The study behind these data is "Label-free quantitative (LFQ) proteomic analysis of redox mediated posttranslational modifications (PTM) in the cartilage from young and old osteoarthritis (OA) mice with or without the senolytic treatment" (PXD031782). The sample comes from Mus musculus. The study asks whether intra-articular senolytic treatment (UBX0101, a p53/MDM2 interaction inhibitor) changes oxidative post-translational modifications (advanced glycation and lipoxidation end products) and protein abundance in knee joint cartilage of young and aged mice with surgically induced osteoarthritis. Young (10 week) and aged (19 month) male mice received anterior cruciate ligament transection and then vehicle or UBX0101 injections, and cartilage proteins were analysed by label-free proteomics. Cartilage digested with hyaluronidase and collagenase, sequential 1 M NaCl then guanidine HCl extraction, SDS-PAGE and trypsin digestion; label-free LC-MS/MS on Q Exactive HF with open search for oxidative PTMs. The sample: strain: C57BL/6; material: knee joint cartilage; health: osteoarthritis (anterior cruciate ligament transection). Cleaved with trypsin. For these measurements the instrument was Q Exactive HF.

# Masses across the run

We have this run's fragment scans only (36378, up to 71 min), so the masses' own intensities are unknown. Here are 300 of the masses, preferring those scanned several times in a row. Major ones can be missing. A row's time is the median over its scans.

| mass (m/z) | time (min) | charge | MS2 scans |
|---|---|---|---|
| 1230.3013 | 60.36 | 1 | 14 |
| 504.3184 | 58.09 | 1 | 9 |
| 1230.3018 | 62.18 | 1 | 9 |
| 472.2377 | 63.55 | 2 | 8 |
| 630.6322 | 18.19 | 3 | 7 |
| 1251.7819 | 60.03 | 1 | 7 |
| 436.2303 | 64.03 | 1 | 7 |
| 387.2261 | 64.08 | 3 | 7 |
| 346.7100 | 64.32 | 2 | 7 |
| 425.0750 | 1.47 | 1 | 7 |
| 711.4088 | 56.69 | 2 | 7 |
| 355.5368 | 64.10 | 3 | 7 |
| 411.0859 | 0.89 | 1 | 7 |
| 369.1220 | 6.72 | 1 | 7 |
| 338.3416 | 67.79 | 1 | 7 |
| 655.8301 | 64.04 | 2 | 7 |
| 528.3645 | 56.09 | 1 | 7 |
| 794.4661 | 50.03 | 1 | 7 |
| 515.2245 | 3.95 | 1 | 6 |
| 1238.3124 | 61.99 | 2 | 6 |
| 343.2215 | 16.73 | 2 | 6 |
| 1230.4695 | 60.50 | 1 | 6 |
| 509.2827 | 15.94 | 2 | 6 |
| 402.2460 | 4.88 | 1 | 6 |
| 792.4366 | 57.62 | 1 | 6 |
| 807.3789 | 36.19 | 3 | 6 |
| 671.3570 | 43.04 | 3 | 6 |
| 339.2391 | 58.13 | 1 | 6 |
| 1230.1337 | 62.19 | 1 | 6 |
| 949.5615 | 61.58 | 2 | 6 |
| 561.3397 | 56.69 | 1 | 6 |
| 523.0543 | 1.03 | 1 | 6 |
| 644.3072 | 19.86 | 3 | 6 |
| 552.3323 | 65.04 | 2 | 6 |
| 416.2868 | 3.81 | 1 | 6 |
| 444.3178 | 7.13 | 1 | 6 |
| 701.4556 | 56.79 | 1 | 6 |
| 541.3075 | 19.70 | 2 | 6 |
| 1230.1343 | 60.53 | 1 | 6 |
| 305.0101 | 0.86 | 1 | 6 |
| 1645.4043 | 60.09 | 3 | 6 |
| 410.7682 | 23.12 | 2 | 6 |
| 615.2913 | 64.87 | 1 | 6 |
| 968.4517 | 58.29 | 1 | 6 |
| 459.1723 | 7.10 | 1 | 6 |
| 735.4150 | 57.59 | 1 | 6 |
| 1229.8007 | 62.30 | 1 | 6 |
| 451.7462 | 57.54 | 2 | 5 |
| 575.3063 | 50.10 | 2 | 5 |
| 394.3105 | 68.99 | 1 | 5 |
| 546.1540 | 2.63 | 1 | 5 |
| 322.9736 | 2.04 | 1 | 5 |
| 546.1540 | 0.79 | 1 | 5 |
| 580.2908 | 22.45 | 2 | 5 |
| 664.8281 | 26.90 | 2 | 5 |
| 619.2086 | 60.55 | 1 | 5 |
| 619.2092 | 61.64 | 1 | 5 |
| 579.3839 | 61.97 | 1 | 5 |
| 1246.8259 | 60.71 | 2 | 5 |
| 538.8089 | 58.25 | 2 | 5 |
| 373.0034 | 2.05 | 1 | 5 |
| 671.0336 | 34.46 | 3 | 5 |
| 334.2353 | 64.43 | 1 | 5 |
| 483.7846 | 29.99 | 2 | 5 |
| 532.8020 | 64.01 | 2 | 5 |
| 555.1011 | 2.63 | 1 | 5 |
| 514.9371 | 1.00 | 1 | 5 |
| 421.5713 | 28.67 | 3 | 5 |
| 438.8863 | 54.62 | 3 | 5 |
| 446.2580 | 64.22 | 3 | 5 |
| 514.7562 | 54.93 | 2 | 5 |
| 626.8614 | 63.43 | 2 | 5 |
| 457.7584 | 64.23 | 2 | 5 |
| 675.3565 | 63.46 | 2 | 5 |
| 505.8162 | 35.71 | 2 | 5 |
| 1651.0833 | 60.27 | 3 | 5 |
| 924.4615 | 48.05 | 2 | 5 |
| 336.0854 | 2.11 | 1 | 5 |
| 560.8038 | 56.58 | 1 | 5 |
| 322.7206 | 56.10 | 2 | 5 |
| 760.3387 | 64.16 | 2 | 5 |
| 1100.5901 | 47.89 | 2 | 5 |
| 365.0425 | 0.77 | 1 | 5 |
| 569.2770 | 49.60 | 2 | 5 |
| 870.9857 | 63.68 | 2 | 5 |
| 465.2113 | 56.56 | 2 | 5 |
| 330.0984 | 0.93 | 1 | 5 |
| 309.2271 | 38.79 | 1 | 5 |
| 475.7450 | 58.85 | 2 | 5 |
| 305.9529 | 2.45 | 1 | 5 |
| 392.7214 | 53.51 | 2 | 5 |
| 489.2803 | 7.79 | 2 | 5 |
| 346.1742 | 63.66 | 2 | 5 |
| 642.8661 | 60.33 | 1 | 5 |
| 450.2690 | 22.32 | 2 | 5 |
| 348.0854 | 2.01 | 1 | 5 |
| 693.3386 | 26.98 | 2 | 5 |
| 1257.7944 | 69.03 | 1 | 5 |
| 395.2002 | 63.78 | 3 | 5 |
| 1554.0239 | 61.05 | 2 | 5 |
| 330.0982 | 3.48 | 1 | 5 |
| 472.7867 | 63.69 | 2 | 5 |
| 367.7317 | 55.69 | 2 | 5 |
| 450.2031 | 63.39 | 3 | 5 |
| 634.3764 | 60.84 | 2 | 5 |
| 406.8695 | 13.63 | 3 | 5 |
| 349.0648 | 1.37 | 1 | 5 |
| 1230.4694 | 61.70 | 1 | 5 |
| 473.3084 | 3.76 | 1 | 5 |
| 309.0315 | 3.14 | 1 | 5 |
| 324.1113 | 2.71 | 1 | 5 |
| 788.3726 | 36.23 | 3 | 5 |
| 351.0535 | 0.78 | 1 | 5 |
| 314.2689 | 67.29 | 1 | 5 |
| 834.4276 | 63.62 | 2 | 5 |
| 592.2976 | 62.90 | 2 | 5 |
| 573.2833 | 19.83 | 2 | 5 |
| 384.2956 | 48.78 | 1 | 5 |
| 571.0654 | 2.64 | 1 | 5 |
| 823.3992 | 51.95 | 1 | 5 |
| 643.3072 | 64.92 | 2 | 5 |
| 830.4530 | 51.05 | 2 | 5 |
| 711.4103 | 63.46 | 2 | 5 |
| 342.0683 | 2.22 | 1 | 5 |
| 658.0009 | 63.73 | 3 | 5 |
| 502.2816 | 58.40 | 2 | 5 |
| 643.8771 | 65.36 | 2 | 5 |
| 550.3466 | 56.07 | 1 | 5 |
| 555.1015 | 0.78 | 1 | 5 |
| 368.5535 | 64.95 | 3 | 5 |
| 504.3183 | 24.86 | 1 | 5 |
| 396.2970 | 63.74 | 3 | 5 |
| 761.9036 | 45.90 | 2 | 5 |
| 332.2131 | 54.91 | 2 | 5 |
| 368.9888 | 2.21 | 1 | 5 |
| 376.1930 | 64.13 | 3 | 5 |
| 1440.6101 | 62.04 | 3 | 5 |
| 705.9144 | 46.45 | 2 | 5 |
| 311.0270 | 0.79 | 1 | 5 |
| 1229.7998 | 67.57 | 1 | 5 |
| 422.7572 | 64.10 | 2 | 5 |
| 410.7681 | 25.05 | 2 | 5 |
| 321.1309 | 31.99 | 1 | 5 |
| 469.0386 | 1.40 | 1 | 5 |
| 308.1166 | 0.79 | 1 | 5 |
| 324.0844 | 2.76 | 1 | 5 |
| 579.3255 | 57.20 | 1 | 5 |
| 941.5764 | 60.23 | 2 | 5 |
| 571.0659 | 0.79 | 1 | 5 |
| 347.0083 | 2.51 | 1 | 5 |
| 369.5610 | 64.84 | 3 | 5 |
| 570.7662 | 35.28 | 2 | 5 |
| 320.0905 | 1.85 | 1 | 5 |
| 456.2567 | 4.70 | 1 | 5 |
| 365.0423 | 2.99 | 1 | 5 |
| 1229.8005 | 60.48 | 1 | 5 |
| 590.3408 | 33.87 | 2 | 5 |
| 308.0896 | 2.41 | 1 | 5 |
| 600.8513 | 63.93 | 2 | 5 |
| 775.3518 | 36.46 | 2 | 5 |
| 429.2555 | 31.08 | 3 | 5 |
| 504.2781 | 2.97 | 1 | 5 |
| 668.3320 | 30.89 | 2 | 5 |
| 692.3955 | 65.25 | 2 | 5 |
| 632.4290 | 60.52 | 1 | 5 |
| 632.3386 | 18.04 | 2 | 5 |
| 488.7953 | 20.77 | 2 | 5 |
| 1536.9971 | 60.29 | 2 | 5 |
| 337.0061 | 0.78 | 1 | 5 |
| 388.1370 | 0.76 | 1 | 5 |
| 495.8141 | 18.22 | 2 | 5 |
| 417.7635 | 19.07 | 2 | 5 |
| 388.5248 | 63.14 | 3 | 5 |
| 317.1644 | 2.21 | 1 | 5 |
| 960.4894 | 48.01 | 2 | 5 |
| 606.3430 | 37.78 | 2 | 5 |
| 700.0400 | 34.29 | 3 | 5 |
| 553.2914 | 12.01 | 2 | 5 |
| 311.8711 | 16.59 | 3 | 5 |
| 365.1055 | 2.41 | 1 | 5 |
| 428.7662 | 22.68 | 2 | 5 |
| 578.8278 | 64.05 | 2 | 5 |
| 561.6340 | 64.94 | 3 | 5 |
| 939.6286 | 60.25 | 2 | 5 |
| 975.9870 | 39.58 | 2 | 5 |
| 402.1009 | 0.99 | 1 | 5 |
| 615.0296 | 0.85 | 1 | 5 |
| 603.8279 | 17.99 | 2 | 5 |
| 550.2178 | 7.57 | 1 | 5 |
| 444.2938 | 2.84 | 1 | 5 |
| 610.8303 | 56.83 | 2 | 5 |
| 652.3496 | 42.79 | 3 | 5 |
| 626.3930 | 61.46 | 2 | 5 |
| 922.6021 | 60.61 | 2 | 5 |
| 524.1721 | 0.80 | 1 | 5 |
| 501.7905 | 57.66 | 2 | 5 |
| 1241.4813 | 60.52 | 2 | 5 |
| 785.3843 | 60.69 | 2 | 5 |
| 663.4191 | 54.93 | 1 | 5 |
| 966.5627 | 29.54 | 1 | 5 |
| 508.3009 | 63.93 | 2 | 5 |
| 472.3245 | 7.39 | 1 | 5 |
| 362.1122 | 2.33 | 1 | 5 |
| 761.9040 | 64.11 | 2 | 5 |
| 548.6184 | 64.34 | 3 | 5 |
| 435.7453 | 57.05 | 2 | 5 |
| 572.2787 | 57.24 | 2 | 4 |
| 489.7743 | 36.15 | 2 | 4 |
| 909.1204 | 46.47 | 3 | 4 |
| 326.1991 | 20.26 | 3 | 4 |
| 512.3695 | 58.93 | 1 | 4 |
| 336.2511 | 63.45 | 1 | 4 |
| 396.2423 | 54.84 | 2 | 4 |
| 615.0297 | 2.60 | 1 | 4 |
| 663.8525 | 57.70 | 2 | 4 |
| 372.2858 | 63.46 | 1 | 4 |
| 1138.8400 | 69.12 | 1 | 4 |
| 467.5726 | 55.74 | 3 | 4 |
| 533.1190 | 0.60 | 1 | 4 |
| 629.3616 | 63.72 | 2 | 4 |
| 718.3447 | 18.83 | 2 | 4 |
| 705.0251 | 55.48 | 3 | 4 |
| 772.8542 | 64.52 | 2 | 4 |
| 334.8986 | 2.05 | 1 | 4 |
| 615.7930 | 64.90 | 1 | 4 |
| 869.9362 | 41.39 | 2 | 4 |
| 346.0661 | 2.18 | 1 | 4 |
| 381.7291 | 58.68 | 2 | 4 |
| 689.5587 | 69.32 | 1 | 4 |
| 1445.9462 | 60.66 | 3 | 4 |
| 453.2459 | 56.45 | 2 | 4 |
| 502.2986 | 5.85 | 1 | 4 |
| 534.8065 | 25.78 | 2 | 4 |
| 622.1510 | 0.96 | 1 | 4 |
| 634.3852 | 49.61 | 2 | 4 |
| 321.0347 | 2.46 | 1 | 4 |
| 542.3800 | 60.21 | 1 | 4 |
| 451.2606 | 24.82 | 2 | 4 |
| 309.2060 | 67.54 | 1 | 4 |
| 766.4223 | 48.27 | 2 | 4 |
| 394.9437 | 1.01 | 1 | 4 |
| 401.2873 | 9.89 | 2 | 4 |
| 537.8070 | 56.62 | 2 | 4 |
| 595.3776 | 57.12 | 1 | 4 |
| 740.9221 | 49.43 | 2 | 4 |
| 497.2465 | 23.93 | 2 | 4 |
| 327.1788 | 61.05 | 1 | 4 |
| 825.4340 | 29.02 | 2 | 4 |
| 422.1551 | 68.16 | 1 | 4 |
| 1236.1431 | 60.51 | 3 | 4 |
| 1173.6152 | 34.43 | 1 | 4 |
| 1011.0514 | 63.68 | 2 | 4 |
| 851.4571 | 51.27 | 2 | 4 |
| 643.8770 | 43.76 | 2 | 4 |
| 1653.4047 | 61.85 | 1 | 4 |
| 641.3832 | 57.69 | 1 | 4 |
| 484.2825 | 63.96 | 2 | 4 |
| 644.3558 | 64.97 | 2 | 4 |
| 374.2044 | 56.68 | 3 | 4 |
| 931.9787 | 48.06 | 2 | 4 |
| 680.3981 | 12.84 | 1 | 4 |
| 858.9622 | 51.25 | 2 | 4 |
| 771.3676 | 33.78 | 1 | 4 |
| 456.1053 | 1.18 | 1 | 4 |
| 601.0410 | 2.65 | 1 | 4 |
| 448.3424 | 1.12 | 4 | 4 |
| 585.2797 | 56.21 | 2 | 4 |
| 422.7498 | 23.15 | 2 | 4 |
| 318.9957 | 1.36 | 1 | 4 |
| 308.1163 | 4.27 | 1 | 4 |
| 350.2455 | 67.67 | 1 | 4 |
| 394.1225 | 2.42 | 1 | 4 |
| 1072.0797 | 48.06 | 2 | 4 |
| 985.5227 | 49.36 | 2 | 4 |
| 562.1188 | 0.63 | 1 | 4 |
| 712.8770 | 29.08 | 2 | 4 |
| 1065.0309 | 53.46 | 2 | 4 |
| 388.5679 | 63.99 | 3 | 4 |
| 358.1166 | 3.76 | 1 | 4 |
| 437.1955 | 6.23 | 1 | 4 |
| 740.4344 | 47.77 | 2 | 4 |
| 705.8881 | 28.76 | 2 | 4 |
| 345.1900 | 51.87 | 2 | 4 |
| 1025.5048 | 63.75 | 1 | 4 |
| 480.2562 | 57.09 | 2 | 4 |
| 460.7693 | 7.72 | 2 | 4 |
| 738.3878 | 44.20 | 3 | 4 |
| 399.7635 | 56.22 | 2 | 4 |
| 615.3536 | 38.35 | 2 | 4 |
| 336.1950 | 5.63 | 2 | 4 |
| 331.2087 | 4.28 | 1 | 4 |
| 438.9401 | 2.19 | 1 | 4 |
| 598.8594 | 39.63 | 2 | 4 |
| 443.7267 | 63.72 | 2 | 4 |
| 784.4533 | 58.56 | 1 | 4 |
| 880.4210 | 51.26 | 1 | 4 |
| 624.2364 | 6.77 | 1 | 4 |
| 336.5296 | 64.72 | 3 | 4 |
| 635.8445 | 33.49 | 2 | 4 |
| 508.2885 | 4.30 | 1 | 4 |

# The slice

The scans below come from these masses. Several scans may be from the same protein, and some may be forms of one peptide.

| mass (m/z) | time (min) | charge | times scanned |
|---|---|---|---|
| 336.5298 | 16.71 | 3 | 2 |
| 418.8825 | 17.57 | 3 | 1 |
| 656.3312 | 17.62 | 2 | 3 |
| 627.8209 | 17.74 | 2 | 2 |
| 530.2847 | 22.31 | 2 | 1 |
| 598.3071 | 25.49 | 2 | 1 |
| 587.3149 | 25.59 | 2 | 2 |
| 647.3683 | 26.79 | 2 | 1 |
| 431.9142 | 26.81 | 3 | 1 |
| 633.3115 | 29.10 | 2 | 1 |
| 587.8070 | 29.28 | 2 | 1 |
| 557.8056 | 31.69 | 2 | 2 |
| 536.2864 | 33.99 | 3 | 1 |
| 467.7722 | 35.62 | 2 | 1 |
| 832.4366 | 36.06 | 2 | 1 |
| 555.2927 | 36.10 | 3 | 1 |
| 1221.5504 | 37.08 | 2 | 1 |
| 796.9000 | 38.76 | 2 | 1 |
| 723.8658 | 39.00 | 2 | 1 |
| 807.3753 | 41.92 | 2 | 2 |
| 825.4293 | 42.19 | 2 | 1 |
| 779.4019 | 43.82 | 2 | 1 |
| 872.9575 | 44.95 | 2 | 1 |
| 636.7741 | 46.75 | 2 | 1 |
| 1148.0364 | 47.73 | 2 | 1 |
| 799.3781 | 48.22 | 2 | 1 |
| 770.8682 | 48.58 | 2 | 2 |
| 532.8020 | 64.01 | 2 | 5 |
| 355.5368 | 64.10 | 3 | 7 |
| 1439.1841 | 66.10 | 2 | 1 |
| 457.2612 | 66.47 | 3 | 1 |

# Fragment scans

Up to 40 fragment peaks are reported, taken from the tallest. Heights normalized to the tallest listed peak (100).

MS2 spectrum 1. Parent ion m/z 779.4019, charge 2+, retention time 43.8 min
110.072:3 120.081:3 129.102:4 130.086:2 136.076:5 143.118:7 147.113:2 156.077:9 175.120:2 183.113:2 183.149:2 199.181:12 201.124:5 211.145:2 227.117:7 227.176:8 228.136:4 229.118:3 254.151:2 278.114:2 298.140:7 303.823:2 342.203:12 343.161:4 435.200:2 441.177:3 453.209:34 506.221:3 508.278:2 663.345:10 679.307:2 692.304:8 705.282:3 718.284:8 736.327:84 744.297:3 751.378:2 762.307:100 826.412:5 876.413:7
Interpretation: IIDINYYPIPEAH - confident
Source protein: Ribonucleoside-diphosphate reductase large subunit (Rrm1, P07742)
What each peak is:
453.21 → y4
342.20 → b3
199.18 → a2
663.35 → y6
156.08 → y1
227.18 → b2
298.14 → int PEA
227.12 → y2
136.08 → immonium Y
826.41 → y7
343.16 → int DIN
441.18 → int NYY
506.22 → int DINY
110.07 → immonium H
435.20 → y4-H2O
508.28 → int PIPEA

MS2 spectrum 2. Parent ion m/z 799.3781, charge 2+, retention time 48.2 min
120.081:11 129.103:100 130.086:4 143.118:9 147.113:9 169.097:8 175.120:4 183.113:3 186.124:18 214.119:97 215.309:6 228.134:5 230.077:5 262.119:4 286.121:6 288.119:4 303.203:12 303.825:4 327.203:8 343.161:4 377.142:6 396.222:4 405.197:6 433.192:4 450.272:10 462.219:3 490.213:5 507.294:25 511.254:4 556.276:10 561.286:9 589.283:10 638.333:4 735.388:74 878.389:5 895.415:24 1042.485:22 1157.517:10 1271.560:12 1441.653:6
Interpretation: [Carbamidomethyl]-VGINDFC[Carbamidomethyl]PMGFGVK - fairly confident
Source protein: Biglycan (Bgn, P28653)
What each peak is:
129.10 → a1
214.12 → b2
735.39 → y7
507.29 → y5
895.42 → y8
1042.49 → y9
186.12 → a2
1271.56 → y11
303.20 → y3
120.08 → immonium F
1157.52 → y10
556.28 → b5
589.28 → int PMGFGV
450.27 → y4
147.11 → y1
327.20 → b3
286.12 → int PMG
1441.65 → y13
228.13 → int IN
490.21 → int PMGFG
878.39 → y8-NH3
230.08 → int ND
130.09 → y1-NH3
638.33 → y6
343.16 → int IND
433.19 → int PMGF
262.12 → int GFG

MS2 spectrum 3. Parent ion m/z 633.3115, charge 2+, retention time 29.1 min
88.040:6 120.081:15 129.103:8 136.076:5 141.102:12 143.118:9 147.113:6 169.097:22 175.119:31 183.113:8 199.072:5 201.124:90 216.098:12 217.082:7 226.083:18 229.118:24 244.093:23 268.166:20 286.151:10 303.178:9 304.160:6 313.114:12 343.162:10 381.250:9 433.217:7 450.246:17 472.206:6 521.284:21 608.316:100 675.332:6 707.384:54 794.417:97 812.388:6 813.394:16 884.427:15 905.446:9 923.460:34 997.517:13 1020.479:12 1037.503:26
Interpretation: DLNESVSAFQR - confident
Source protein: V-type proton ATPase subunit a (Tcirg1, Q91W06)
What each peak is:
608.32 → y5
794.42 → y7
201.12 → a2
707.38 → y6
923.46 → y8
175.12 → y1
1037.50 → y9
229.12 → b2
244.09 → int NE
521.28 → y4
226.08 → int NE-H2O
450.25 → y3
120.08 → immonium F
1020.48 → y9-NH3
216.10 → int NE-CO
343.16 → b3
286.15 → y2-NH3
303.18 → y2
905.45 → y8-H2O
433.22 → y3-NH3
217.08 → int ES
472.21 → b4
88.04 → a1
199.07 → int ES-H2O

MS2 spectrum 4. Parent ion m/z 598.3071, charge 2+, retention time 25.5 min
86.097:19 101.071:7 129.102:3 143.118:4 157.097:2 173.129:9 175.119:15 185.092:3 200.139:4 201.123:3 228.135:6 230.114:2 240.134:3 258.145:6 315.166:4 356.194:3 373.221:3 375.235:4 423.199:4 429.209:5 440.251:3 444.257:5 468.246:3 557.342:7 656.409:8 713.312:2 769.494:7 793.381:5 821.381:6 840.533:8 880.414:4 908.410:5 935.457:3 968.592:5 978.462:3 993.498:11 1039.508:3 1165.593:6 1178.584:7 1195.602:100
Interpretation: SLNNQIESIR with a sodium ion in place of a proton (+21.982 Da); the site is not settled - fairly confident
Source protein: Collagen alpha-1(II) chain (Col2a1, P28481)
What each peak is:
1195.60 → precursor
86.10 → immonium L/I
175.12 → y1
173.13 → a2
101.07 → immonium Q
821.38 → b7
429.21 → b4
908.41 → b8
793.38 → a7
315.17 → b3
375.24 → y3
880.41 → a8
978.46 → y8-NH3
201.12 → b2
356.19 → int NQI

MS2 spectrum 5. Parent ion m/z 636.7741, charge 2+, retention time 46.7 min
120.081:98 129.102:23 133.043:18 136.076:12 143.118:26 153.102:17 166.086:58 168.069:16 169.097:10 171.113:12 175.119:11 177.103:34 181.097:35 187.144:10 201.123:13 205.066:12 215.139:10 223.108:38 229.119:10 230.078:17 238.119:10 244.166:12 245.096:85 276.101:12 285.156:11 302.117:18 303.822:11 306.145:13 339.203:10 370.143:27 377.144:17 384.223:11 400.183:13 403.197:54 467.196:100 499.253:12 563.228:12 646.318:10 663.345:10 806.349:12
Interpretation: VGINDFC[Carbamidomethyl]PM[Oxidation]GF - fairly confident or VGINDFC[Carbamidomethyl]P[Oxidation]MGF - doubtful
Source protein: Biglycan (Bgn, P28653)
What each peak is (best match):
467.20 → y4
120.08 → immonium F
245.10 → int PM[Oxidation]
166.09 → y1
403.20 → y4-CH4SO
223.11 → y2
370.14 → y3
143.12 → int GI-CO
129.10 → a2
133.04 → immonium C(cam)
302.12 → int PM[Oxidation]G
377.14 → int NDF
230.08 → int ND
306.15 → y3-CH4SO
400.18 → int GIND
171.11 → int GI
499.25 → b5
563.23 → y5-CH4SO
806.35 → b7
205.07 → int M[Oxidation]G
384.22 → b4
285.16 → int GIN
646.32 → b6

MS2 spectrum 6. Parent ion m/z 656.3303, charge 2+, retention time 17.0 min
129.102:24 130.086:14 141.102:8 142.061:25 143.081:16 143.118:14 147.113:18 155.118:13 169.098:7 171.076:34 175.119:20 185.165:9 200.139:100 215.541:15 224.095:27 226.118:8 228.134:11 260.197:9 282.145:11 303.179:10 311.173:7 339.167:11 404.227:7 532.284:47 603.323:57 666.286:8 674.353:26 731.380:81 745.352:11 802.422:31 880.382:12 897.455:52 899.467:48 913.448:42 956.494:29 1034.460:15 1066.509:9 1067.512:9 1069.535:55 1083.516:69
Interpretation: [Carbamidomethyl]-QHDVEVDATLK - doubtful or QH[Carbamidomethyl]DVEVDATLK - doubtful
Source protein: Collagen alpha-1(II) chain (Col2a1, P28481), if the peptide is right
What each peak is (best match):
129.10 → y1-H2O
147.11 → y1
1034.46 → b9-H2O
130.09 → y1-NH3
880.38 → b7
260.20 → y2
666.29 → b5

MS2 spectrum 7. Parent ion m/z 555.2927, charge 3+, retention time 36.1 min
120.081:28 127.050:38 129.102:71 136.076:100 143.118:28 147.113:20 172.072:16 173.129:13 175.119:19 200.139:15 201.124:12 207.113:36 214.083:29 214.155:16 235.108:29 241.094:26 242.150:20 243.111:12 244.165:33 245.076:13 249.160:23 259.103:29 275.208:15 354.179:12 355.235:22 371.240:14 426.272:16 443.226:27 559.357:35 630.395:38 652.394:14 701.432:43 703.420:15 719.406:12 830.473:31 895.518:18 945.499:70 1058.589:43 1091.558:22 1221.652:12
Interpretation: [Carbamidomethyl]-NSIAYLDEAAGNLKK - fairly confident
Source protein: Collagen alpha-1(II) chain (Col2a1, P28481)
What each peak is:
136.08 → immonium Y
129.10 → y1-H2O
945.50 → y9
1058.59 → y10
701.43 → y7
630.40 → y6
207.11 → int AY-CO
559.36 → y5
830.47 → y8
235.11 → int AY
259.10 → b2
443.23 → b4
241.09 → b2-H2O
147.11 → y1
172.07 → b1
275.21 → y2
245.08 → int DE
173.13 → int SI-CO
354.18 → b3-H2O
201.12 → int SI
1221.65 → y11
243.11 → int AGN

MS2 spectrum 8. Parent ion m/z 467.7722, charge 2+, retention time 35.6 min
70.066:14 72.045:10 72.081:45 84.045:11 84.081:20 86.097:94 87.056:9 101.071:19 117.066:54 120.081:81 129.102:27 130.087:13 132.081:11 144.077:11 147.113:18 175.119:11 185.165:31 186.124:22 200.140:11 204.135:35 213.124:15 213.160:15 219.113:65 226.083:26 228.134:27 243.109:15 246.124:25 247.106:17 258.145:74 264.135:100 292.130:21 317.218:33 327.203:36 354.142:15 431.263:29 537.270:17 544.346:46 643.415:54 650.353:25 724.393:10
Interpretation: [Carbamidomethyl]-SFVLNLGK - leaning
Source protein: Galectin-1 (Lgals1, P16045), if the peptide is right
What each peak is:
264.14 → a2
86.10 → immonium L/I
120.08 → immonium F
117.07 → a1
643.42 → y6
544.35 → y5
72.08 → immonium V
327.20 → int VLN
204.14 → y2
317.22 → y3
185.17 → int VL-CO
431.26 → y4
129.10 → y1-H2O
228.13 → int LN
186.12 → y2-H2O
292.13 → b2
84.08 → immonium K-NH3
147.11 → y1
213.16 → int VL
130.09 → y1-NH3
200.14 → int LN-CO
87.06 → immonium N

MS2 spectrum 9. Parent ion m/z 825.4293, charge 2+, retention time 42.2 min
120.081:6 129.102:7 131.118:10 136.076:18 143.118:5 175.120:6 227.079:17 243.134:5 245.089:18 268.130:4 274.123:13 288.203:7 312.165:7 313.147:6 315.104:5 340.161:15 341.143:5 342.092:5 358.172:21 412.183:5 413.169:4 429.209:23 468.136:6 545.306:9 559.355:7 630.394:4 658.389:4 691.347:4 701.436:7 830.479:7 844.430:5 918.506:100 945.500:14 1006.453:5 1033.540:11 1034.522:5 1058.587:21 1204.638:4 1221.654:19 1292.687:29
Relative to scan 7, the neutral mass is about 14.01 Da lighter. Shared peaks include scan 7's y5, y6, y7, y8, y9, y10 and y11. Shifted by that mass: scan 7's b2 to 245.09, b4 to 429.21.
Interpretation: [Carbamyl]-NSIAYLDEAAGNLKK - leaning
Source protein: Collagen alpha-1(II) chain (Col2a1, P28481), if the peptide is right
What each peak is:
1292.69 → y12
429.21 → b4
1058.59 → y10
358.17 → b3
1221.65 → y11
245.09 → b2
136.08 → immonium Y
227.08 → b2-H2O
340.16 → b3-H2O
945.50 → y9
559.36 → y5
129.10 → y1-H2O
830.48 → y8
701.44 → y7
341.14 → b3-NH3
412.18 → b4-NH3
630.39 → y6
1204.64 → y11-NH3

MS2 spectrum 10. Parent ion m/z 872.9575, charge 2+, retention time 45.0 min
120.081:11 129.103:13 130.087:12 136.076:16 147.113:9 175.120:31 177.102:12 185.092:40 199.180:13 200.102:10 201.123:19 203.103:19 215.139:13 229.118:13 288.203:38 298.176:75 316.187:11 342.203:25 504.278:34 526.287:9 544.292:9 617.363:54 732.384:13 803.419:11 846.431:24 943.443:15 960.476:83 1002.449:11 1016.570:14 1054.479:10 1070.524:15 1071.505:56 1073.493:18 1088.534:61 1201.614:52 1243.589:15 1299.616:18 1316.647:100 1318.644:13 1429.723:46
Interpretation: TTLLDLQNNDISELR - confident
Source protein: Biglycan (Bgn, P28653)
What each peak is:
1316.65 → y11
960.48 → y8
298.18 → b3-H2O
1088.53 → y9
1071.51 → y9-NH3
617.36 → y5
1201.61 → y10
1429.72 → y12
185.09 → b2-H2O
288.20 → y2
504.28 → y4
175.12 → y1
342.20 → int LLD
846.43 → y7
203.10 → b2
201.12 → int IS
1299.62 → y11-NH3
943.44 → y8-NH3
1070.52 → y9-H2O
229.12 → int LD
732.38 → y6
215.14 → int TL
316.19 → b3
526.29 → b5-H2O
544.29 → b5

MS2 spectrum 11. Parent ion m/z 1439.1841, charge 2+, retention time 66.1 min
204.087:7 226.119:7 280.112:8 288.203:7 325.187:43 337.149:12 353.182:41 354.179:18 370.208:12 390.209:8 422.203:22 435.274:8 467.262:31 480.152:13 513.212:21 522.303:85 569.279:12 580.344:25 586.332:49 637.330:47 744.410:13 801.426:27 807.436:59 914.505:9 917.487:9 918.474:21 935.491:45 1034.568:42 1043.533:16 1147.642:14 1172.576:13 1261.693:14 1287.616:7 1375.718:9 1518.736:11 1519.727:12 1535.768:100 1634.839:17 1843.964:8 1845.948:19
Interpretation: [Gln->pyro-Glu]-QAGIC[Carbamidomethyl]FGDSGGPLVC[Carbamidomethyl]NNLVQGIDSFIR - confident
Source protein: Neutrophil elastase (Elane, Q3UP87)
What each peak is:
1535.77 → y13
522.30 → y4
807.44 → y7
637.33 → y5
935.49 → y8
325.19 → a4
1034.57 → y9
353.18 → b4
513.21 → b5
918.47 → y8-NH3
1634.84 → y14
1261.69 → y11
1147.64 → y10
480.15 → int C[Carbamidomethyl]FGD
1519.73 → y13-NH3 iso1
1518.74 → y13-NH3
917.49 → y8-H2O
1375.72 → y12
435.27 → y3
288.20 → y2

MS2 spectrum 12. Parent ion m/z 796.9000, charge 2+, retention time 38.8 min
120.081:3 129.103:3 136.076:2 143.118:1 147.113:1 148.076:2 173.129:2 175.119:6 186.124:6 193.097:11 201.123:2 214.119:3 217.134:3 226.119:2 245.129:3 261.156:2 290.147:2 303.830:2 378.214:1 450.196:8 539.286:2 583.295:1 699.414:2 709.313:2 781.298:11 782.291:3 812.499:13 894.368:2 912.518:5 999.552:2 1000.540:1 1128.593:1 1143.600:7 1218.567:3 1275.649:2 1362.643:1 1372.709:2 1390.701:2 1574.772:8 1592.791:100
Interpretation: [Carbamidomethyl]-YPFESPEAQLLNK - tentative
Source protein: Ribonucleoside-diphosphate reductase large subunit (Rrm1, P07742), if the peptide is right
What each peak is:
1592.79 → precursor
193.10 → a1
912.52 → y8
129.10 → y1-H2O
120.08 → immonium F
290.15 → a2
261.16 → y2
1372.71 → y12
999.55 → y9
136.08 → immonium Y
1275.65 → y11
1128.59 → y10
147.11 → y1

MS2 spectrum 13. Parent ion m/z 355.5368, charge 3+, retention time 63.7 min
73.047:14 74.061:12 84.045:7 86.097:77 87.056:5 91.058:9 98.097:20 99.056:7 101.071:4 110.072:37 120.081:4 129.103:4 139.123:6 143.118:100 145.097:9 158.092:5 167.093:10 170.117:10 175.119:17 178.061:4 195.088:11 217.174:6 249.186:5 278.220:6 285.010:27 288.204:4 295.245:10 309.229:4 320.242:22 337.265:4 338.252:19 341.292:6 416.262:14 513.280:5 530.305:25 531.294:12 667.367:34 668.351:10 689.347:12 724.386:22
Interpretation: [Carbamidomethyl]-LGLGHNQIR - leaning
Source protein: Biglycan (Bgn, P28653), if the peptide is right
What each peak is:
143.12 → a1
86.10 → immonium L/I
110.07 → immonium H
667.37 → y5
530.31 → y4
724.39 → y6
175.12 → y1
416.26 → y3
195.09 → int GH
167.09 → int GH-CO
84.05 → immonium Q-NH3
158.09 → y1-NH3
513.28 → y4-NH3
87.06 → immonium N
288.20 → y2
101.07 → immonium Q

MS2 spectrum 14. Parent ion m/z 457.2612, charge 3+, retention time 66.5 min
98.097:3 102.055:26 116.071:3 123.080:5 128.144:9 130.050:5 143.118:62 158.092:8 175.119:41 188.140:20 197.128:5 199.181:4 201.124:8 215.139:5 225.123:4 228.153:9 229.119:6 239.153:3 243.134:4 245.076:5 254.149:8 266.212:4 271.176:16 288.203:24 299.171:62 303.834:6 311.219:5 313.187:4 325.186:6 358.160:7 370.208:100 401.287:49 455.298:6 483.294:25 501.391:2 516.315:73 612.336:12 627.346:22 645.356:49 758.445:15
Interpretation: [Carbamidomethyl]-IQAIELEDLLR - leaning
Source protein: Biglycan (Bgn, P28653), if the peptide is right
What each peak is:
370.21 → b3
516.32 → y4
143.12 → a1
299.17 → b2
645.36 → y5
401.29 → y3
175.12 → y1
102.06 → immonium E
483.29 → b4
288.20 → y2
627.35 → y5-H2O
271.18 → a2
758.45 → y6
612.34 → b5
201.12 → int DL-CO
158.09 → y1-NH3
358.16 → int LED
455.30 → a4
229.12 → int DL
245.08 → int ED
215.14 → int IE-CO
243.13 → int IE
313.19 → int QAI
225.12 → int IE-H2O

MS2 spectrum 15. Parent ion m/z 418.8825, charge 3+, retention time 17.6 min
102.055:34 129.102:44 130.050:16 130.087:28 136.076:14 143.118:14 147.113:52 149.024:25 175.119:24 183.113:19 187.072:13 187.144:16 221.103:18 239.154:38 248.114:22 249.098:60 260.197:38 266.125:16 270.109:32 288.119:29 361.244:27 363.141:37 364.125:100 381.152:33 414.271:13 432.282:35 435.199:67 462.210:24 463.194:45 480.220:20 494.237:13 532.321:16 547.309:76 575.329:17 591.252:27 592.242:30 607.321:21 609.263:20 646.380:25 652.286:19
Interpretation: QHDVEVDATLK - confident
Source protein: Collagen alpha-1(II) chain (Col2a1, P28481)
What each peak is:
364.13 → b3-NH3
547.31 → y5
249.10 → b2-NH3
147.11 → y1
463.19 → b4-NH3
129.10 → y1-H2O
260.20 → y2
363.14 → b3-H2O
432.28 → y4
102.06 → immonium E
381.15 → b3
270.11 → int DAT-H2O
592.24 → b5-NH3
288.12 → int DAT
130.09 → y1-NH3
361.24 → y3
591.25 → b5-H2O
646.38 → y6
462.21 → b4-H2O
248.11 → b2-H2O
609.26 → b5
480.22 → b4
266.13 → b2
187.07 → int DA
414.27 → y4-H2O

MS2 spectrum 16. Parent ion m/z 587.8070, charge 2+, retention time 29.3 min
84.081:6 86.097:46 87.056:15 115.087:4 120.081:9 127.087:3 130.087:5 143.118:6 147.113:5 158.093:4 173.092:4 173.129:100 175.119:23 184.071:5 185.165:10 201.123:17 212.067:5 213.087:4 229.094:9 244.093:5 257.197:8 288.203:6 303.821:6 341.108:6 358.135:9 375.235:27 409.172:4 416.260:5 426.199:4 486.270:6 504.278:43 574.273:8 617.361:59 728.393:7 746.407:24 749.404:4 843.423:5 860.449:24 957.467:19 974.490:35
Compared with scan 4, the neutral mass is about 21.00 Da lighter. Recurring here: scan 4's b2, y1 and y3.
Interpretation: SLNNQ[Deamidated]IESIR - confident
Source protein: Collagen alpha-1(II) chain (Col2a1, P28481)
What each peak is:
173.13 → a2
617.36 → y5
86.10 → immonium L/I
504.28 → y4
974.49 → y8
375.24 → y3
860.45 → y7
746.41 → y6
175.12 → y1
957.47 → y8-NH3
201.12 → b2
87.06 → immonium N
229.09 → int NN
358.14 → int NNQ[Deamidated]
728.39 → y6-H2O
288.20 → y2
486.27 → y4-H2O
244.09 → int NQ[Deamidated]
843.42 → y7-NH3
158.09 → y1-NH3

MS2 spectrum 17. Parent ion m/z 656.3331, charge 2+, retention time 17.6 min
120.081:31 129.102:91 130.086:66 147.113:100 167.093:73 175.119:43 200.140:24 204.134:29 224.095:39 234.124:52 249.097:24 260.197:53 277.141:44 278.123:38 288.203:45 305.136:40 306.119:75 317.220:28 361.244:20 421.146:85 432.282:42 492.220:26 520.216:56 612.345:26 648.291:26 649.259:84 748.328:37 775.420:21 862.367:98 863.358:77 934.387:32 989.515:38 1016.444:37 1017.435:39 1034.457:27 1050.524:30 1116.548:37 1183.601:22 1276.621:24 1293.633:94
Compared with scan 15, this peptide measures about 57.03 Da heavier. The peaks in common include scan 15's y1, y2, y3 and y4.
Interpretation: QH[Carbamidomethyl]DVEVDATLK - fairly confident
Source protein: Collagen alpha-1(II) chain (Col2a1, P28481)
What each peak is:
147.11 → y1
862.37 → b7-H2O
129.10 → y1-H2O
421.15 → b3-NH3
649.26 → b5-NH3
863.36 → b7-NH3
306.12 → b2-NH3
130.09 → y1-NH3
520.22 → b4-NH3
260.20 → y2
432.28 → y4
305.14 → b2-H2O
989.52 → y9
748.33 → b6-NH3
934.39 → b8-NH3
1034.46 → b9-H2O
1183.60 → y10
775.42 → y7
361.24 → y3

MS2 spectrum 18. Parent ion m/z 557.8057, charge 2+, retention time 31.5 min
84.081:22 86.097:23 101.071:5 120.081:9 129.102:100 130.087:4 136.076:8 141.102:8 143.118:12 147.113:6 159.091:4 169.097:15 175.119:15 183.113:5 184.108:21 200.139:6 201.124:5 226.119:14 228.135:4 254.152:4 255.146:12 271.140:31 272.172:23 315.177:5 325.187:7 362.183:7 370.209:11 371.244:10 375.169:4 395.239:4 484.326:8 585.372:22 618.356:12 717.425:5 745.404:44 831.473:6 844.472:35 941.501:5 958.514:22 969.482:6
Interpretation: [Carbamidomethyl]-VNVC[Carbamidomethyl]TLVPR - fairly confident
Source protein: Neutrophil elastase (Elane, Q3UP87)
What each peak is:
129.10 → a1
745.40 → y6
844.47 → y7
271.14 → b2
272.17 → y2
86.10 → immonium L/I
958.51 → y8
585.37 → y5
175.12 → y1
255.15 → y2-NH3
370.21 → b3
371.24 → y3
484.33 → y4
375.17 → int C[Carbamidomethyl]TL

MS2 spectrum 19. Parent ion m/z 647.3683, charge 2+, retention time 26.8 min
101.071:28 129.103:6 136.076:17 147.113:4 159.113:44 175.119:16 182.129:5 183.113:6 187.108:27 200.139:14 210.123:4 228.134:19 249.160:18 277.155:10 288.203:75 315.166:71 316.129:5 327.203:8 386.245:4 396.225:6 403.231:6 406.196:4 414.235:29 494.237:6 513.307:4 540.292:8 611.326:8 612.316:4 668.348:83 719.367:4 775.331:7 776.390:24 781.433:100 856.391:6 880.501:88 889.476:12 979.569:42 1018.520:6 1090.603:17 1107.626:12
Interpretation: SVQVVLGAHDLR - confident
Source protein: Neutrophil elastase (Elane, Q3UP87)
What each peak is:
781.43 → y7
880.50 → y8
668.35 → y6
288.20 → y2
315.17 → b3
159.11 → a2
979.57 → y9
414.24 → b4
101.07 → immonium Q
187.11 → b2
228.13 → int VQ
1090.60 → y10-NH3
175.12 → y1
200.14 → int VQ-CO
1107.63 → y10
540.29 → y4
611.33 → y5
327.20 → int VQV
403.23 → y3
396.23 → b4-H2O
513.31 → b5

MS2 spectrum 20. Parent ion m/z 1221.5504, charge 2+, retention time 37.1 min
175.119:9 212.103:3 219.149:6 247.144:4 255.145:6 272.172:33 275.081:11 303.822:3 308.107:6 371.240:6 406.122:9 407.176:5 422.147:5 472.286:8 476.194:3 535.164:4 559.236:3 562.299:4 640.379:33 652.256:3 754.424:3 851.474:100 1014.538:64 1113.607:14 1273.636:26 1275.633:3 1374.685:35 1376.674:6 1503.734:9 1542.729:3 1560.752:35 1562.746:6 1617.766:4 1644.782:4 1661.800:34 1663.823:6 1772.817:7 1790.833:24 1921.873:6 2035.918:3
Interpretation: VFC[Carbamidomethyl]NMETGETC[Carbamidomethyl]VYPNPATVPR - confident
Source protein: Collagen alpha-1(II) chain (Col2a1, P28481)
What each peak is:
851.47 → y8
1014.54 → y9
1374.69 → y12
1560.75 → y14
1661.80 → y15
272.17 → y2
640.38 → y6
1273.64 → y11
1790.83 → y16
1113.61 → y10
275.08 → int C[Carbamidomethyl]N
406.12 → int C[Carbamidomethyl]NM
1503.73 → y13
175.12 → y1
472.29 → y4
1772.82 → y16-H2O
308.11 → int FC[Carbamidomethyl]
255.15 → y2-NH3
371.24 → y3
1921.87 → y17
219.15 → a2
407.18 → b3
422.15 → int FC[Carbamidomethyl]N
247.14 → b2
535.16 → int C[Carbamidomethyl]NME
1644.78 → y15-NH3
652.26 → b5
1542.73 → y14-H2O
754.42 → y7
2035.92 → y18
212.10 → int PN

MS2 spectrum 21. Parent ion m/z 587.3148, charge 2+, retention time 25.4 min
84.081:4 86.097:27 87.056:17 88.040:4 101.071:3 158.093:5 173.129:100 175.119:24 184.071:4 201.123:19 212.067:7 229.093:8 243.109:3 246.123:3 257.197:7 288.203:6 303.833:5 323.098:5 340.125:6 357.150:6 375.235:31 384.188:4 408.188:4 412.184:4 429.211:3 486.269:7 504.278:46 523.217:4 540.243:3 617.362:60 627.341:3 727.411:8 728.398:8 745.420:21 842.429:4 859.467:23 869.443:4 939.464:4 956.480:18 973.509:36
Compared with scan 16, this peptide measures about 0.98 Da lighter. Shared peaks include scan 16's b2, y1, y2, y3, y4 and y5. Moved by the same mass: that scan's y6 to 745.42, y7 to 859.47, y8 to 973.51.
Interpretation: SLNNQIESIR - confident
Source protein: Collagen alpha-1(II) chain (Col2a1, P28481)
What each peak is:
173.13 → a2
617.36 → y5
504.28 → y4
973.51 → y8
375.24 → y3
86.10 → immonium L/I
175.12 → y1
859.47 → y7
745.42 → y6
201.12 → b2
956.48 → y8-NH3
87.06 → immonium N
727.41 → y6-H2O
728.40 → y6-NH3
229.09 → int NN
486.27 → y4-H2O
357.15 → int NNQ
288.20 → y2
158.09 → y1-NH3
412.18 → b4-NH3
101.07 → immonium Q
429.21 → b4
243.11 → int NQ
540.24 → b5-NH3

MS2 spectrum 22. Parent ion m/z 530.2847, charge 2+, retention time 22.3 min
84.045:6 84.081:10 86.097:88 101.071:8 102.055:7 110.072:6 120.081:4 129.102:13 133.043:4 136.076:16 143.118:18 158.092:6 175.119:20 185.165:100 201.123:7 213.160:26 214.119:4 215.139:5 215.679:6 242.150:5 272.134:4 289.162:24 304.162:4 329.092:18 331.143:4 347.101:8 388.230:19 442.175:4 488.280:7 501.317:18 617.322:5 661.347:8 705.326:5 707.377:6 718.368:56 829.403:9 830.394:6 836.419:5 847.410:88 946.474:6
Interpretation: LVEGC[Carbamidomethyl]LVGGR - confident
Source protein: NADH dehydrogenase [ubiquinone] flavoprotein 1, mitochondrial (Ndufv1, Q91YT0)
What each peak is:
185.17 → a2
847.41 → y8
86.10 → immonium L/I
718.37 → y7
213.16 → b2
289.16 → y3
175.12 → y1
388.23 → y4
501.32 → y5
329.09 → int EGC[Carbamidomethyl]-H2O
829.40 → y8-H2O
347.10 → int EGC[Carbamidomethyl]
661.35 → y6
102.06 → immonium E
84.05 → immonium E-H2O
946.47 → y9
158.09 → y1-NH3
133.04 → immonium C(cam)
214.12 → int VGG
331.14 → int GC[Carbamidomethyl]L
272.13 → y3-NH3

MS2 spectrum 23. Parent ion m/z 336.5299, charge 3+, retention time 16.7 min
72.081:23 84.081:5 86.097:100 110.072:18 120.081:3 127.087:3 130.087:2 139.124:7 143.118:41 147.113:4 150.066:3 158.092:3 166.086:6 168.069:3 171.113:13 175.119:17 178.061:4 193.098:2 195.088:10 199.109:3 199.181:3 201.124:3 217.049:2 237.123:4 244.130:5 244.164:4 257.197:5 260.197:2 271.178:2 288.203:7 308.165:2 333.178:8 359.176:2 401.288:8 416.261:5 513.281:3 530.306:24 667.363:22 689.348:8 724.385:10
Interpretation: LGLGHNQIR - confident
Source protein: Biglycan (Bgn, P28653)
What each peak is:
86.10 → immonium L/I
143.12 → a2
530.31 → y4
667.36 → y5
110.07 → immonium H
175.12 → y1
171.11 → b2
195.09 → int GH
724.39 → y6
288.20 → y2
416.26 → y3
513.28 → y4-NH3
158.09 → y1-NH3
271.18 → y2-NH3

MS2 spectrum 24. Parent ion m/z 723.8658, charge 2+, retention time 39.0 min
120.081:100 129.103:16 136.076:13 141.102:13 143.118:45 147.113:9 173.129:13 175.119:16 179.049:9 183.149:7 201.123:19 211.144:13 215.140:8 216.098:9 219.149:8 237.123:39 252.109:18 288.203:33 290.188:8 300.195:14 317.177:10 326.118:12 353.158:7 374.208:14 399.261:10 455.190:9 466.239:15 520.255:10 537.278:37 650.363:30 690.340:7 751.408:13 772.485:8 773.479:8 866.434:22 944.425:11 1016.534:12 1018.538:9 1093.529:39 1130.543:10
Interpretation: NHTLALTDTGSVFA - confident
Source protein: Protein RCC2 (Rcc2, Q8BK67)
What each peak is:
120.08 → immonium F
237.12 → y2
1093.53 → b11-H2O
537.28 → b5
650.36 → b6
866.43 → b8
252.11 → b2
466.24 → b4
751.41 → b7
399.26 → int TLAL
520.26 → b5-NH3
215.14 → int TL
353.16 → b3

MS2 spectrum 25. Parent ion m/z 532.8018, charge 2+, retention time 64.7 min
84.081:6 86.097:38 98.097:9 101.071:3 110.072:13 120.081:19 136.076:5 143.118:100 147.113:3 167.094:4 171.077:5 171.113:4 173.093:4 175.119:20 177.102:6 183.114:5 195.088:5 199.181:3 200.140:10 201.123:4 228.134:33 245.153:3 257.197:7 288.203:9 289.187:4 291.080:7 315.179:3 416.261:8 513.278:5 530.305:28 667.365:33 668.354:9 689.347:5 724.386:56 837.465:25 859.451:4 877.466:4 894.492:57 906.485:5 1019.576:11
Relative to scan 23, this peptide measures about 57.02 Da heavier. The peaks in common include that scan's y1, y2, y3, y4, y5 and y6. Shifted by that mass: scan 23's b2 to 228.13.
Interpretation: [Carbamidomethyl]-LGLGHNQIR - fairly confident
Source protein: Biglycan (Bgn, P28653)
What each peak is:
143.12 → a1
894.49 → y8
724.39 → y6
86.10 → immonium L/I
228.13 → b2
667.37 → y5
530.31 → y4
837.47 → y7
175.12 → y1
110.07 → immonium H
200.14 → a2
288.20 → y2
416.26 → y3
513.28 → y4-NH3
195.09 → int GH
877.47 → y8-NH3
167.09 → int GH-CO
171.11 → b1
101.07 → immonium Q

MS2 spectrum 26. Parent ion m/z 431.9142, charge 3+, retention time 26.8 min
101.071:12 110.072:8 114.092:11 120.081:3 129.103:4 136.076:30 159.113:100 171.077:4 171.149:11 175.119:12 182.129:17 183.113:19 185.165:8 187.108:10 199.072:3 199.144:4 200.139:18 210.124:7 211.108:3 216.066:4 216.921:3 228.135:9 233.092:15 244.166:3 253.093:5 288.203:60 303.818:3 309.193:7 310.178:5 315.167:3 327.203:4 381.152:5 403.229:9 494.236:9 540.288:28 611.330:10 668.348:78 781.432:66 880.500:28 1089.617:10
Same neutral mass as scan 19, in a different charge state and at about the same time. Recurring here: that scan's y1, y2, y3, y4, y5, y6, y7 and y8.
Interpretation: SVQVVLGAHDLR - confident
Source protein: Neutrophil elastase (Elane, Q3UP87)
What each peak is:
159.11 → a2
668.35 → y6
781.43 → y7
288.20 → y2
880.50 → y8
540.29 → y4
200.14 → int VQ-CO
101.07 → immonium Q
175.12 → y1
171.15 → int VV-CO
187.11 → b2
611.33 → y5
1089.62 → y10-H2O
228.14 → int VQ
403.23 → y3
110.07 → immonium H
381.15 → int GAHD
253.09 → int HD
199.14 → int VV
327.20 → int VQV
315.17 → b3

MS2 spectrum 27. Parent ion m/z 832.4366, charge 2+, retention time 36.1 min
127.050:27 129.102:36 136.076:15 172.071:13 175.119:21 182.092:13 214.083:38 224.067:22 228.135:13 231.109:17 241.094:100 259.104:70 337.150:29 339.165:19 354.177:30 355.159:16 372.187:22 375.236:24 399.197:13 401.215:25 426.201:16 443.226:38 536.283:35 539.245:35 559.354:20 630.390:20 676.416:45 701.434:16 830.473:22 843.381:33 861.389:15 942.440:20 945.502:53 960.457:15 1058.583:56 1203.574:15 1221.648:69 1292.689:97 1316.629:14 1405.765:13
The same neutral mass as scan 7, in a different charge state and at about the same time. Shared peaks include that scan's b4, y5, y6, y7, y8, y9, y10 and y11.
Interpretation: [Carbamidomethyl]-NSIAYLDEAAGNLKK - leaning
Source protein: Collagen alpha-1(II) chain (Col2a1, P28481), if the peptide is right
What each peak is:
241.09 → b2-H2O
1292.69 → y12
259.10 → b2
1221.65 → y11
1058.58 → y10
945.50 → y9
443.23 → b4
129.10 → y1-H2O
354.18 → b3-H2O
372.19 → b3
830.47 → y8
630.39 → y6
559.35 → y5
231.11 → a2
355.16 → b3-NH3
426.20 → b4-NH3
701.43 → y7
136.08 → immonium Y
228.14 → int NL
1405.77 → y13
172.07 → b1

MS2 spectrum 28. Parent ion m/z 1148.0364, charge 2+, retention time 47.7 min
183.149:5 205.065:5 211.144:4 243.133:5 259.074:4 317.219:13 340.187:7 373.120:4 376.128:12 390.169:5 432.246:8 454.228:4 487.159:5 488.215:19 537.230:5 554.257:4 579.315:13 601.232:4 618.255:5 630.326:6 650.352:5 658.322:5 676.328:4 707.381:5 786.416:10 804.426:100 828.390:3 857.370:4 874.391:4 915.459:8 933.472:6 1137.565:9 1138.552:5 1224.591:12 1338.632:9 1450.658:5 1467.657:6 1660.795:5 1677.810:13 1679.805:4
Interpretation: IEM[Oxidation]GGNPLENSGFEPGAFDGLK - confident
Source protein: Biglycan (Bgn, P28653)
What each peak is:
804.43 → y8
488.22 → int PGAFD
317.22 → y3
1677.81 → y16
579.32 → y5
1224.59 → y12
376.13 → int M[Oxidation]GGN
786.42 → y8-H2O
1137.57 → y11
1338.63 → y13
432.25 → y4
915.46 → y9-H2O
340.19 → int PLE
933.47 → y9
183.15 → int PL-CO
618.26 → b6
707.38 → y7
1660.80 → y16-NH3
243.13 → b2
390.17 → b3
205.07 → int M[Oxidation]G
650.35 → y6
1450.66 → y14-NH3
554.26 → b6-CH4SO
601.23 → b6-NH3
454.23 → int NPLE
211.14 → int PL
828.39 → b8

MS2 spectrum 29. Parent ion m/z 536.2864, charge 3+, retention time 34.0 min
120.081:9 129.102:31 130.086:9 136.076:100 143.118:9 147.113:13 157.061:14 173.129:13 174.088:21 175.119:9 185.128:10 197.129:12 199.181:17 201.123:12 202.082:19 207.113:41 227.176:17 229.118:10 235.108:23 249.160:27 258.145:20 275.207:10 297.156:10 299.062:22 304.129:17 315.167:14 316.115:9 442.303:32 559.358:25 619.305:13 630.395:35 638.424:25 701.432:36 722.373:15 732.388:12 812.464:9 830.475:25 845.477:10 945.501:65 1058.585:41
Against scan 7, this peptide measures about 57.02 Da lighter. Shared peaks include that scan's y1, y2, y5, y6, y7, y8, y9 and y10. Moved by the same mass: scan 7's b2 to 202.08.
Interpretation: NSIAYLDEAAGNLKK - confident
Source protein: Collagen alpha-1(II) chain (Col2a1, P28481)
What each peak is:
136.08 → immonium Y
945.50 → y9
207.11 → int AY-CO
1058.59 → y10
701.43 → y7
630.40 → y6
129.10 → y1-H2O
830.48 → y8
559.36 → y5
235.11 → int AY
174.09 → a2
202.08 → b2
315.17 → b3
147.11 → y1
173.13 → int SI-CO
201.12 → int SI
275.21 → y2
297.16 → b3-H2O
185.13 → int IA
229.12 → int LD
812.46 → y8-H2O
130.09 → y1-NH3
316.12 → int DEA

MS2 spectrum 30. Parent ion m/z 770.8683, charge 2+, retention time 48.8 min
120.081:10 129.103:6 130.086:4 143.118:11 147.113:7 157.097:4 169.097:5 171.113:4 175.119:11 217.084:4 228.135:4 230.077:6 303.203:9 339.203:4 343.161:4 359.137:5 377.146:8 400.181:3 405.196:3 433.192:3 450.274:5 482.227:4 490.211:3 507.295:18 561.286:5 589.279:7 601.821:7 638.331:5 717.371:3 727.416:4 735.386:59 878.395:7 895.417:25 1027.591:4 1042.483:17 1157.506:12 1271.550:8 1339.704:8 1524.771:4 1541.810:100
Relative to scan 2, this peptide measures about 57.02 Da lighter. The peaks in common include scan 2's y4, y5, y6, y7, y8, y9, y10 and y11. Shifted by that mass: scan 2's b2 to 157.10.
Interpretation: VGINDFC[Carbamidomethyl]PMGFGVK - confident
Source protein: Biglycan (Bgn, P28653)
What each peak is:
735.39 → y7
895.42 → y8
507.30 → y5
1042.48 → y9
1157.51 → y10
143.12 → int GI-CO
120.08 → immonium F
303.20 → y3
377.15 → int NDF
1271.55 → y11
589.28 → int PMGFGV
147.11 → y1
878.40 → y8-NH3
230.08 → int ND
129.10 → a2
450.27 → y4
638.33 → y6
157.10 → b2
482.23 → b5-NH3
343.16 → int IND
130.09 → y1-NH3
228.14 → int IN
171.11 → int GI
433.19 → int PMGF
490.21 → int PMGFG
400.18 → int GIND

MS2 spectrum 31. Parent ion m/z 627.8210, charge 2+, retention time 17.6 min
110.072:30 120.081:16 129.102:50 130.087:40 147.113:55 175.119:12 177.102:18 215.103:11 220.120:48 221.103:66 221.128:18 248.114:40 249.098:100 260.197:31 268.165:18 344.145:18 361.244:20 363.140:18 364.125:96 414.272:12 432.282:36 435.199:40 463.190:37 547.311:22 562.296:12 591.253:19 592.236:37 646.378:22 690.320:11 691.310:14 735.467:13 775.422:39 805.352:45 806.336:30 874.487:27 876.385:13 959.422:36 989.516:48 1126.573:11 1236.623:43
The same neutral mass as scan 15, at another charge and at about the same time. The peaks in common include that scan's y1, y2, y3, y4, y5 and y6.
Interpretation: QHDVEVDATLK - confident
Source protein: Collagen alpha-1(II) chain (Col2a1, P28481)
What each peak is:
249.10 → b2-NH3
364.13 → b3-NH3
147.11 → y1
129.10 → y1-H2O
989.52 → y9
805.35 → b7-H2O
248.11 → b2-H2O
130.09 → y1-NH3
775.42 → y7
592.24 → b5-NH3
463.19 → b4-NH3
432.28 → y4
260.20 → y2
110.07 → immonium H
806.34 → b7-NH3
874.49 → y8
646.38 → y6
547.31 → y5
361.24 → y3
591.25 → b5-H2O
344.15 → int DVE
363.14 → b3-H2O
691.31 → b6-NH3
876.39 → b8-H2O
414.27 → y4-H2O
690.32 → b6-H2O
1126.57 → y10
215.10 → int DV

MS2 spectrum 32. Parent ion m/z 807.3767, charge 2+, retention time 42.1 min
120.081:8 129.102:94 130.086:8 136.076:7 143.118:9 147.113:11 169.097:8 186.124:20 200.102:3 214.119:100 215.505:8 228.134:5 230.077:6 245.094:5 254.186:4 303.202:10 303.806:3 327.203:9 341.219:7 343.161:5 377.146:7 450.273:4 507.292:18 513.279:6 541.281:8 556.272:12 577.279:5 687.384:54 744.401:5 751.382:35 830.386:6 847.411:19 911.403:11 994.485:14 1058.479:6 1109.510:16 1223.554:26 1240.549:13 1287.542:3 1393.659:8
Interpretation: [Carbamidomethyl]-VGINDFC[Carbamidomethyl]PM[Oxidation]GFGVK - tentative or [Carbamidomethyl]-VGINDFC[Carbamidomethyl]P[Oxidation]MGFGVK - doubtful
Source protein: Biglycan (Bgn, P28653), if the peptide is right
What each peak is (best match):
214.12 → b2
129.10 → a1
687.38 → y7-CH4SO
751.38 → y7
1223.55 → y11-CH4SO
186.12 → a2
847.41 → y8-CH4SO
507.29 → y5
1109.51 → y10-CH4SO
994.49 → y9-CH4SO
556.27 → b5
147.11 → y1
911.40 → y8
303.20 → y3
327.20 → b3
1393.66 → y13-CH4SO
120.08 → immonium F
130.09 → y1-NH3
377.15 → int NDF
230.08 → int ND
1058.48 → y9
343.16 → int IND
228.13 → int IN
245.09 → int PM[Oxidation]
450.27 → y4
1287.54 → y11

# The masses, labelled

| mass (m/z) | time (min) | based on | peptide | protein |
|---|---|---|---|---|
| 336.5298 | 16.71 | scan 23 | LGLGHNQIR | Bgn |
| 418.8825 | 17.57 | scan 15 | QHDVEVDATLK | Col2a1 |
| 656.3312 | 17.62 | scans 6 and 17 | QH[Carbamidomethyl]DVEVDATLK | Col2a1 |
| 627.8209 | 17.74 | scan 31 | QHDVEVDATLK | Col2a1 |
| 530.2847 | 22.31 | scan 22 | LVEGC[Carbamidomethyl]LVGGR | Ndufv1 |
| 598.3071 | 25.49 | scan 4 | SLNNQIESIR and a sodium ion in place of a proton (+21.982 Da), position not fixed by the fragments | Col2a1 |
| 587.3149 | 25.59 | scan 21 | SLNNQIESIR | Col2a1 |
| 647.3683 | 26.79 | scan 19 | SVQVVLGAHDLR | Elane |
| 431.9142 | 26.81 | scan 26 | SVQVVLGAHDLR | Elane |
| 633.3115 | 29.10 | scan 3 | DLNESVSAFQR | Tcirg1 |
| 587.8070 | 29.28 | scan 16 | SLNNQ[Deamidated]IESIR | Col2a1 |
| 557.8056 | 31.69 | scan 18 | [Carbamidomethyl]-VNVC[Carbamidomethyl]TLVPR | Elane |
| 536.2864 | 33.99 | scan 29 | NSIAYLDEAAGNLKK | Col2a1 |
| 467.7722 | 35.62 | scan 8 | [Carbamidomethyl]-SFVLNLGK (uncertain) | Lgals1, if the peptide is right |
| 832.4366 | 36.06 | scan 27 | [Carbamidomethyl]-NSIAYLDEAAGNLKK (uncertain) | Col2a1, if the peptide is right |
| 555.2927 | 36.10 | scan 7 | [Carbamidomethyl]-NSIAYLDEAAGNLKK | Col2a1 |
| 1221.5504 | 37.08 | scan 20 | VFC[Carbamidomethyl]NMETGETC[Carbamidomethyl]VYPNPATVPR | Col2a1 |
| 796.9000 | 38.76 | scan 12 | [Carbamidomethyl]-YPFESPEAQLLNK (only a guess) | Rrm1, if the peptide is right |
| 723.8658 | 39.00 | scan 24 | NHTLALTDTGSVFA | Rcc2 |
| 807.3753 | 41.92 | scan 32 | [Carbamidomethyl]-VGINDFC[Carbamidomethyl]PM[Oxidation]GFGVK (only a guess) | Bgn, if the peptide is right |
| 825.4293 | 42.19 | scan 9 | [Carbamyl]-NSIAYLDEAAGNLKK (uncertain) | Col2a1, if the peptide is right |
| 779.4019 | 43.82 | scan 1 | IIDINYYPIPEAH | Rrm1 |
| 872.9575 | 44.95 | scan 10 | TTLLDLQNNDISELR | Bgn |
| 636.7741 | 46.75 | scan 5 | VGINDFC[Carbamidomethyl]PM[Oxidation]GF (site uncertain) | Bgn |
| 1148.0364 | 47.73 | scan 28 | IEM[Oxidation]GGNPLENSGFEPGAFDGLK | Bgn |
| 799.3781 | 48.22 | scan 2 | [Carbamidomethyl]-VGINDFC[Carbamidomethyl]PMGFGVK | Bgn |
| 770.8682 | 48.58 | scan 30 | VGINDFC[Carbamidomethyl]PMGFGVK | Bgn |
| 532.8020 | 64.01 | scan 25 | [Carbamidomethyl]-LGLGHNQIR | Bgn |
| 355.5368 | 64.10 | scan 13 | [Carbamidomethyl]-LGLGHNQIR (uncertain) | Bgn, if the peptide is right |
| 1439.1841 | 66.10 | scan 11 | [Gln->pyro-Glu]-QAGIC[Carbamidomethyl]FGDSGGPLVC[Carbamidomethyl]NNLVQGIDSFIR | Elane |
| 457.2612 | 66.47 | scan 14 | [Carbamidomethyl]-IQAIELEDLLR (uncertain) | Bgn, if the peptide is right |

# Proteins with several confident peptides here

- Scans 2, 5, 10, 23, 25, 28 and 30: 5 peptides of Biglycan (Bgn, P28653). These scans cover residues 93-107, 189-210, 259-267 and 316-329 of its 369 residues. Scans 13, 14 and 32 may belong here too.
- Scans 4, 7, 15, 16, 17, 20, 21, 29 and 31: 4 peptides of Collagen alpha-1(II) chain (Col2a1, P28481). These scans cover residues 1250-1270, 1313-1333 and 1395-1409 of its 1487 residues. Scans 6, 9 and 27 may belong here too.
- Scans 11, 18, 19 and 26: 3 peptides of Neutrophil elastase (Elane, Q3UP87). These scans cover residues 78-89, 184-192 and 194-220 of its 265 residues.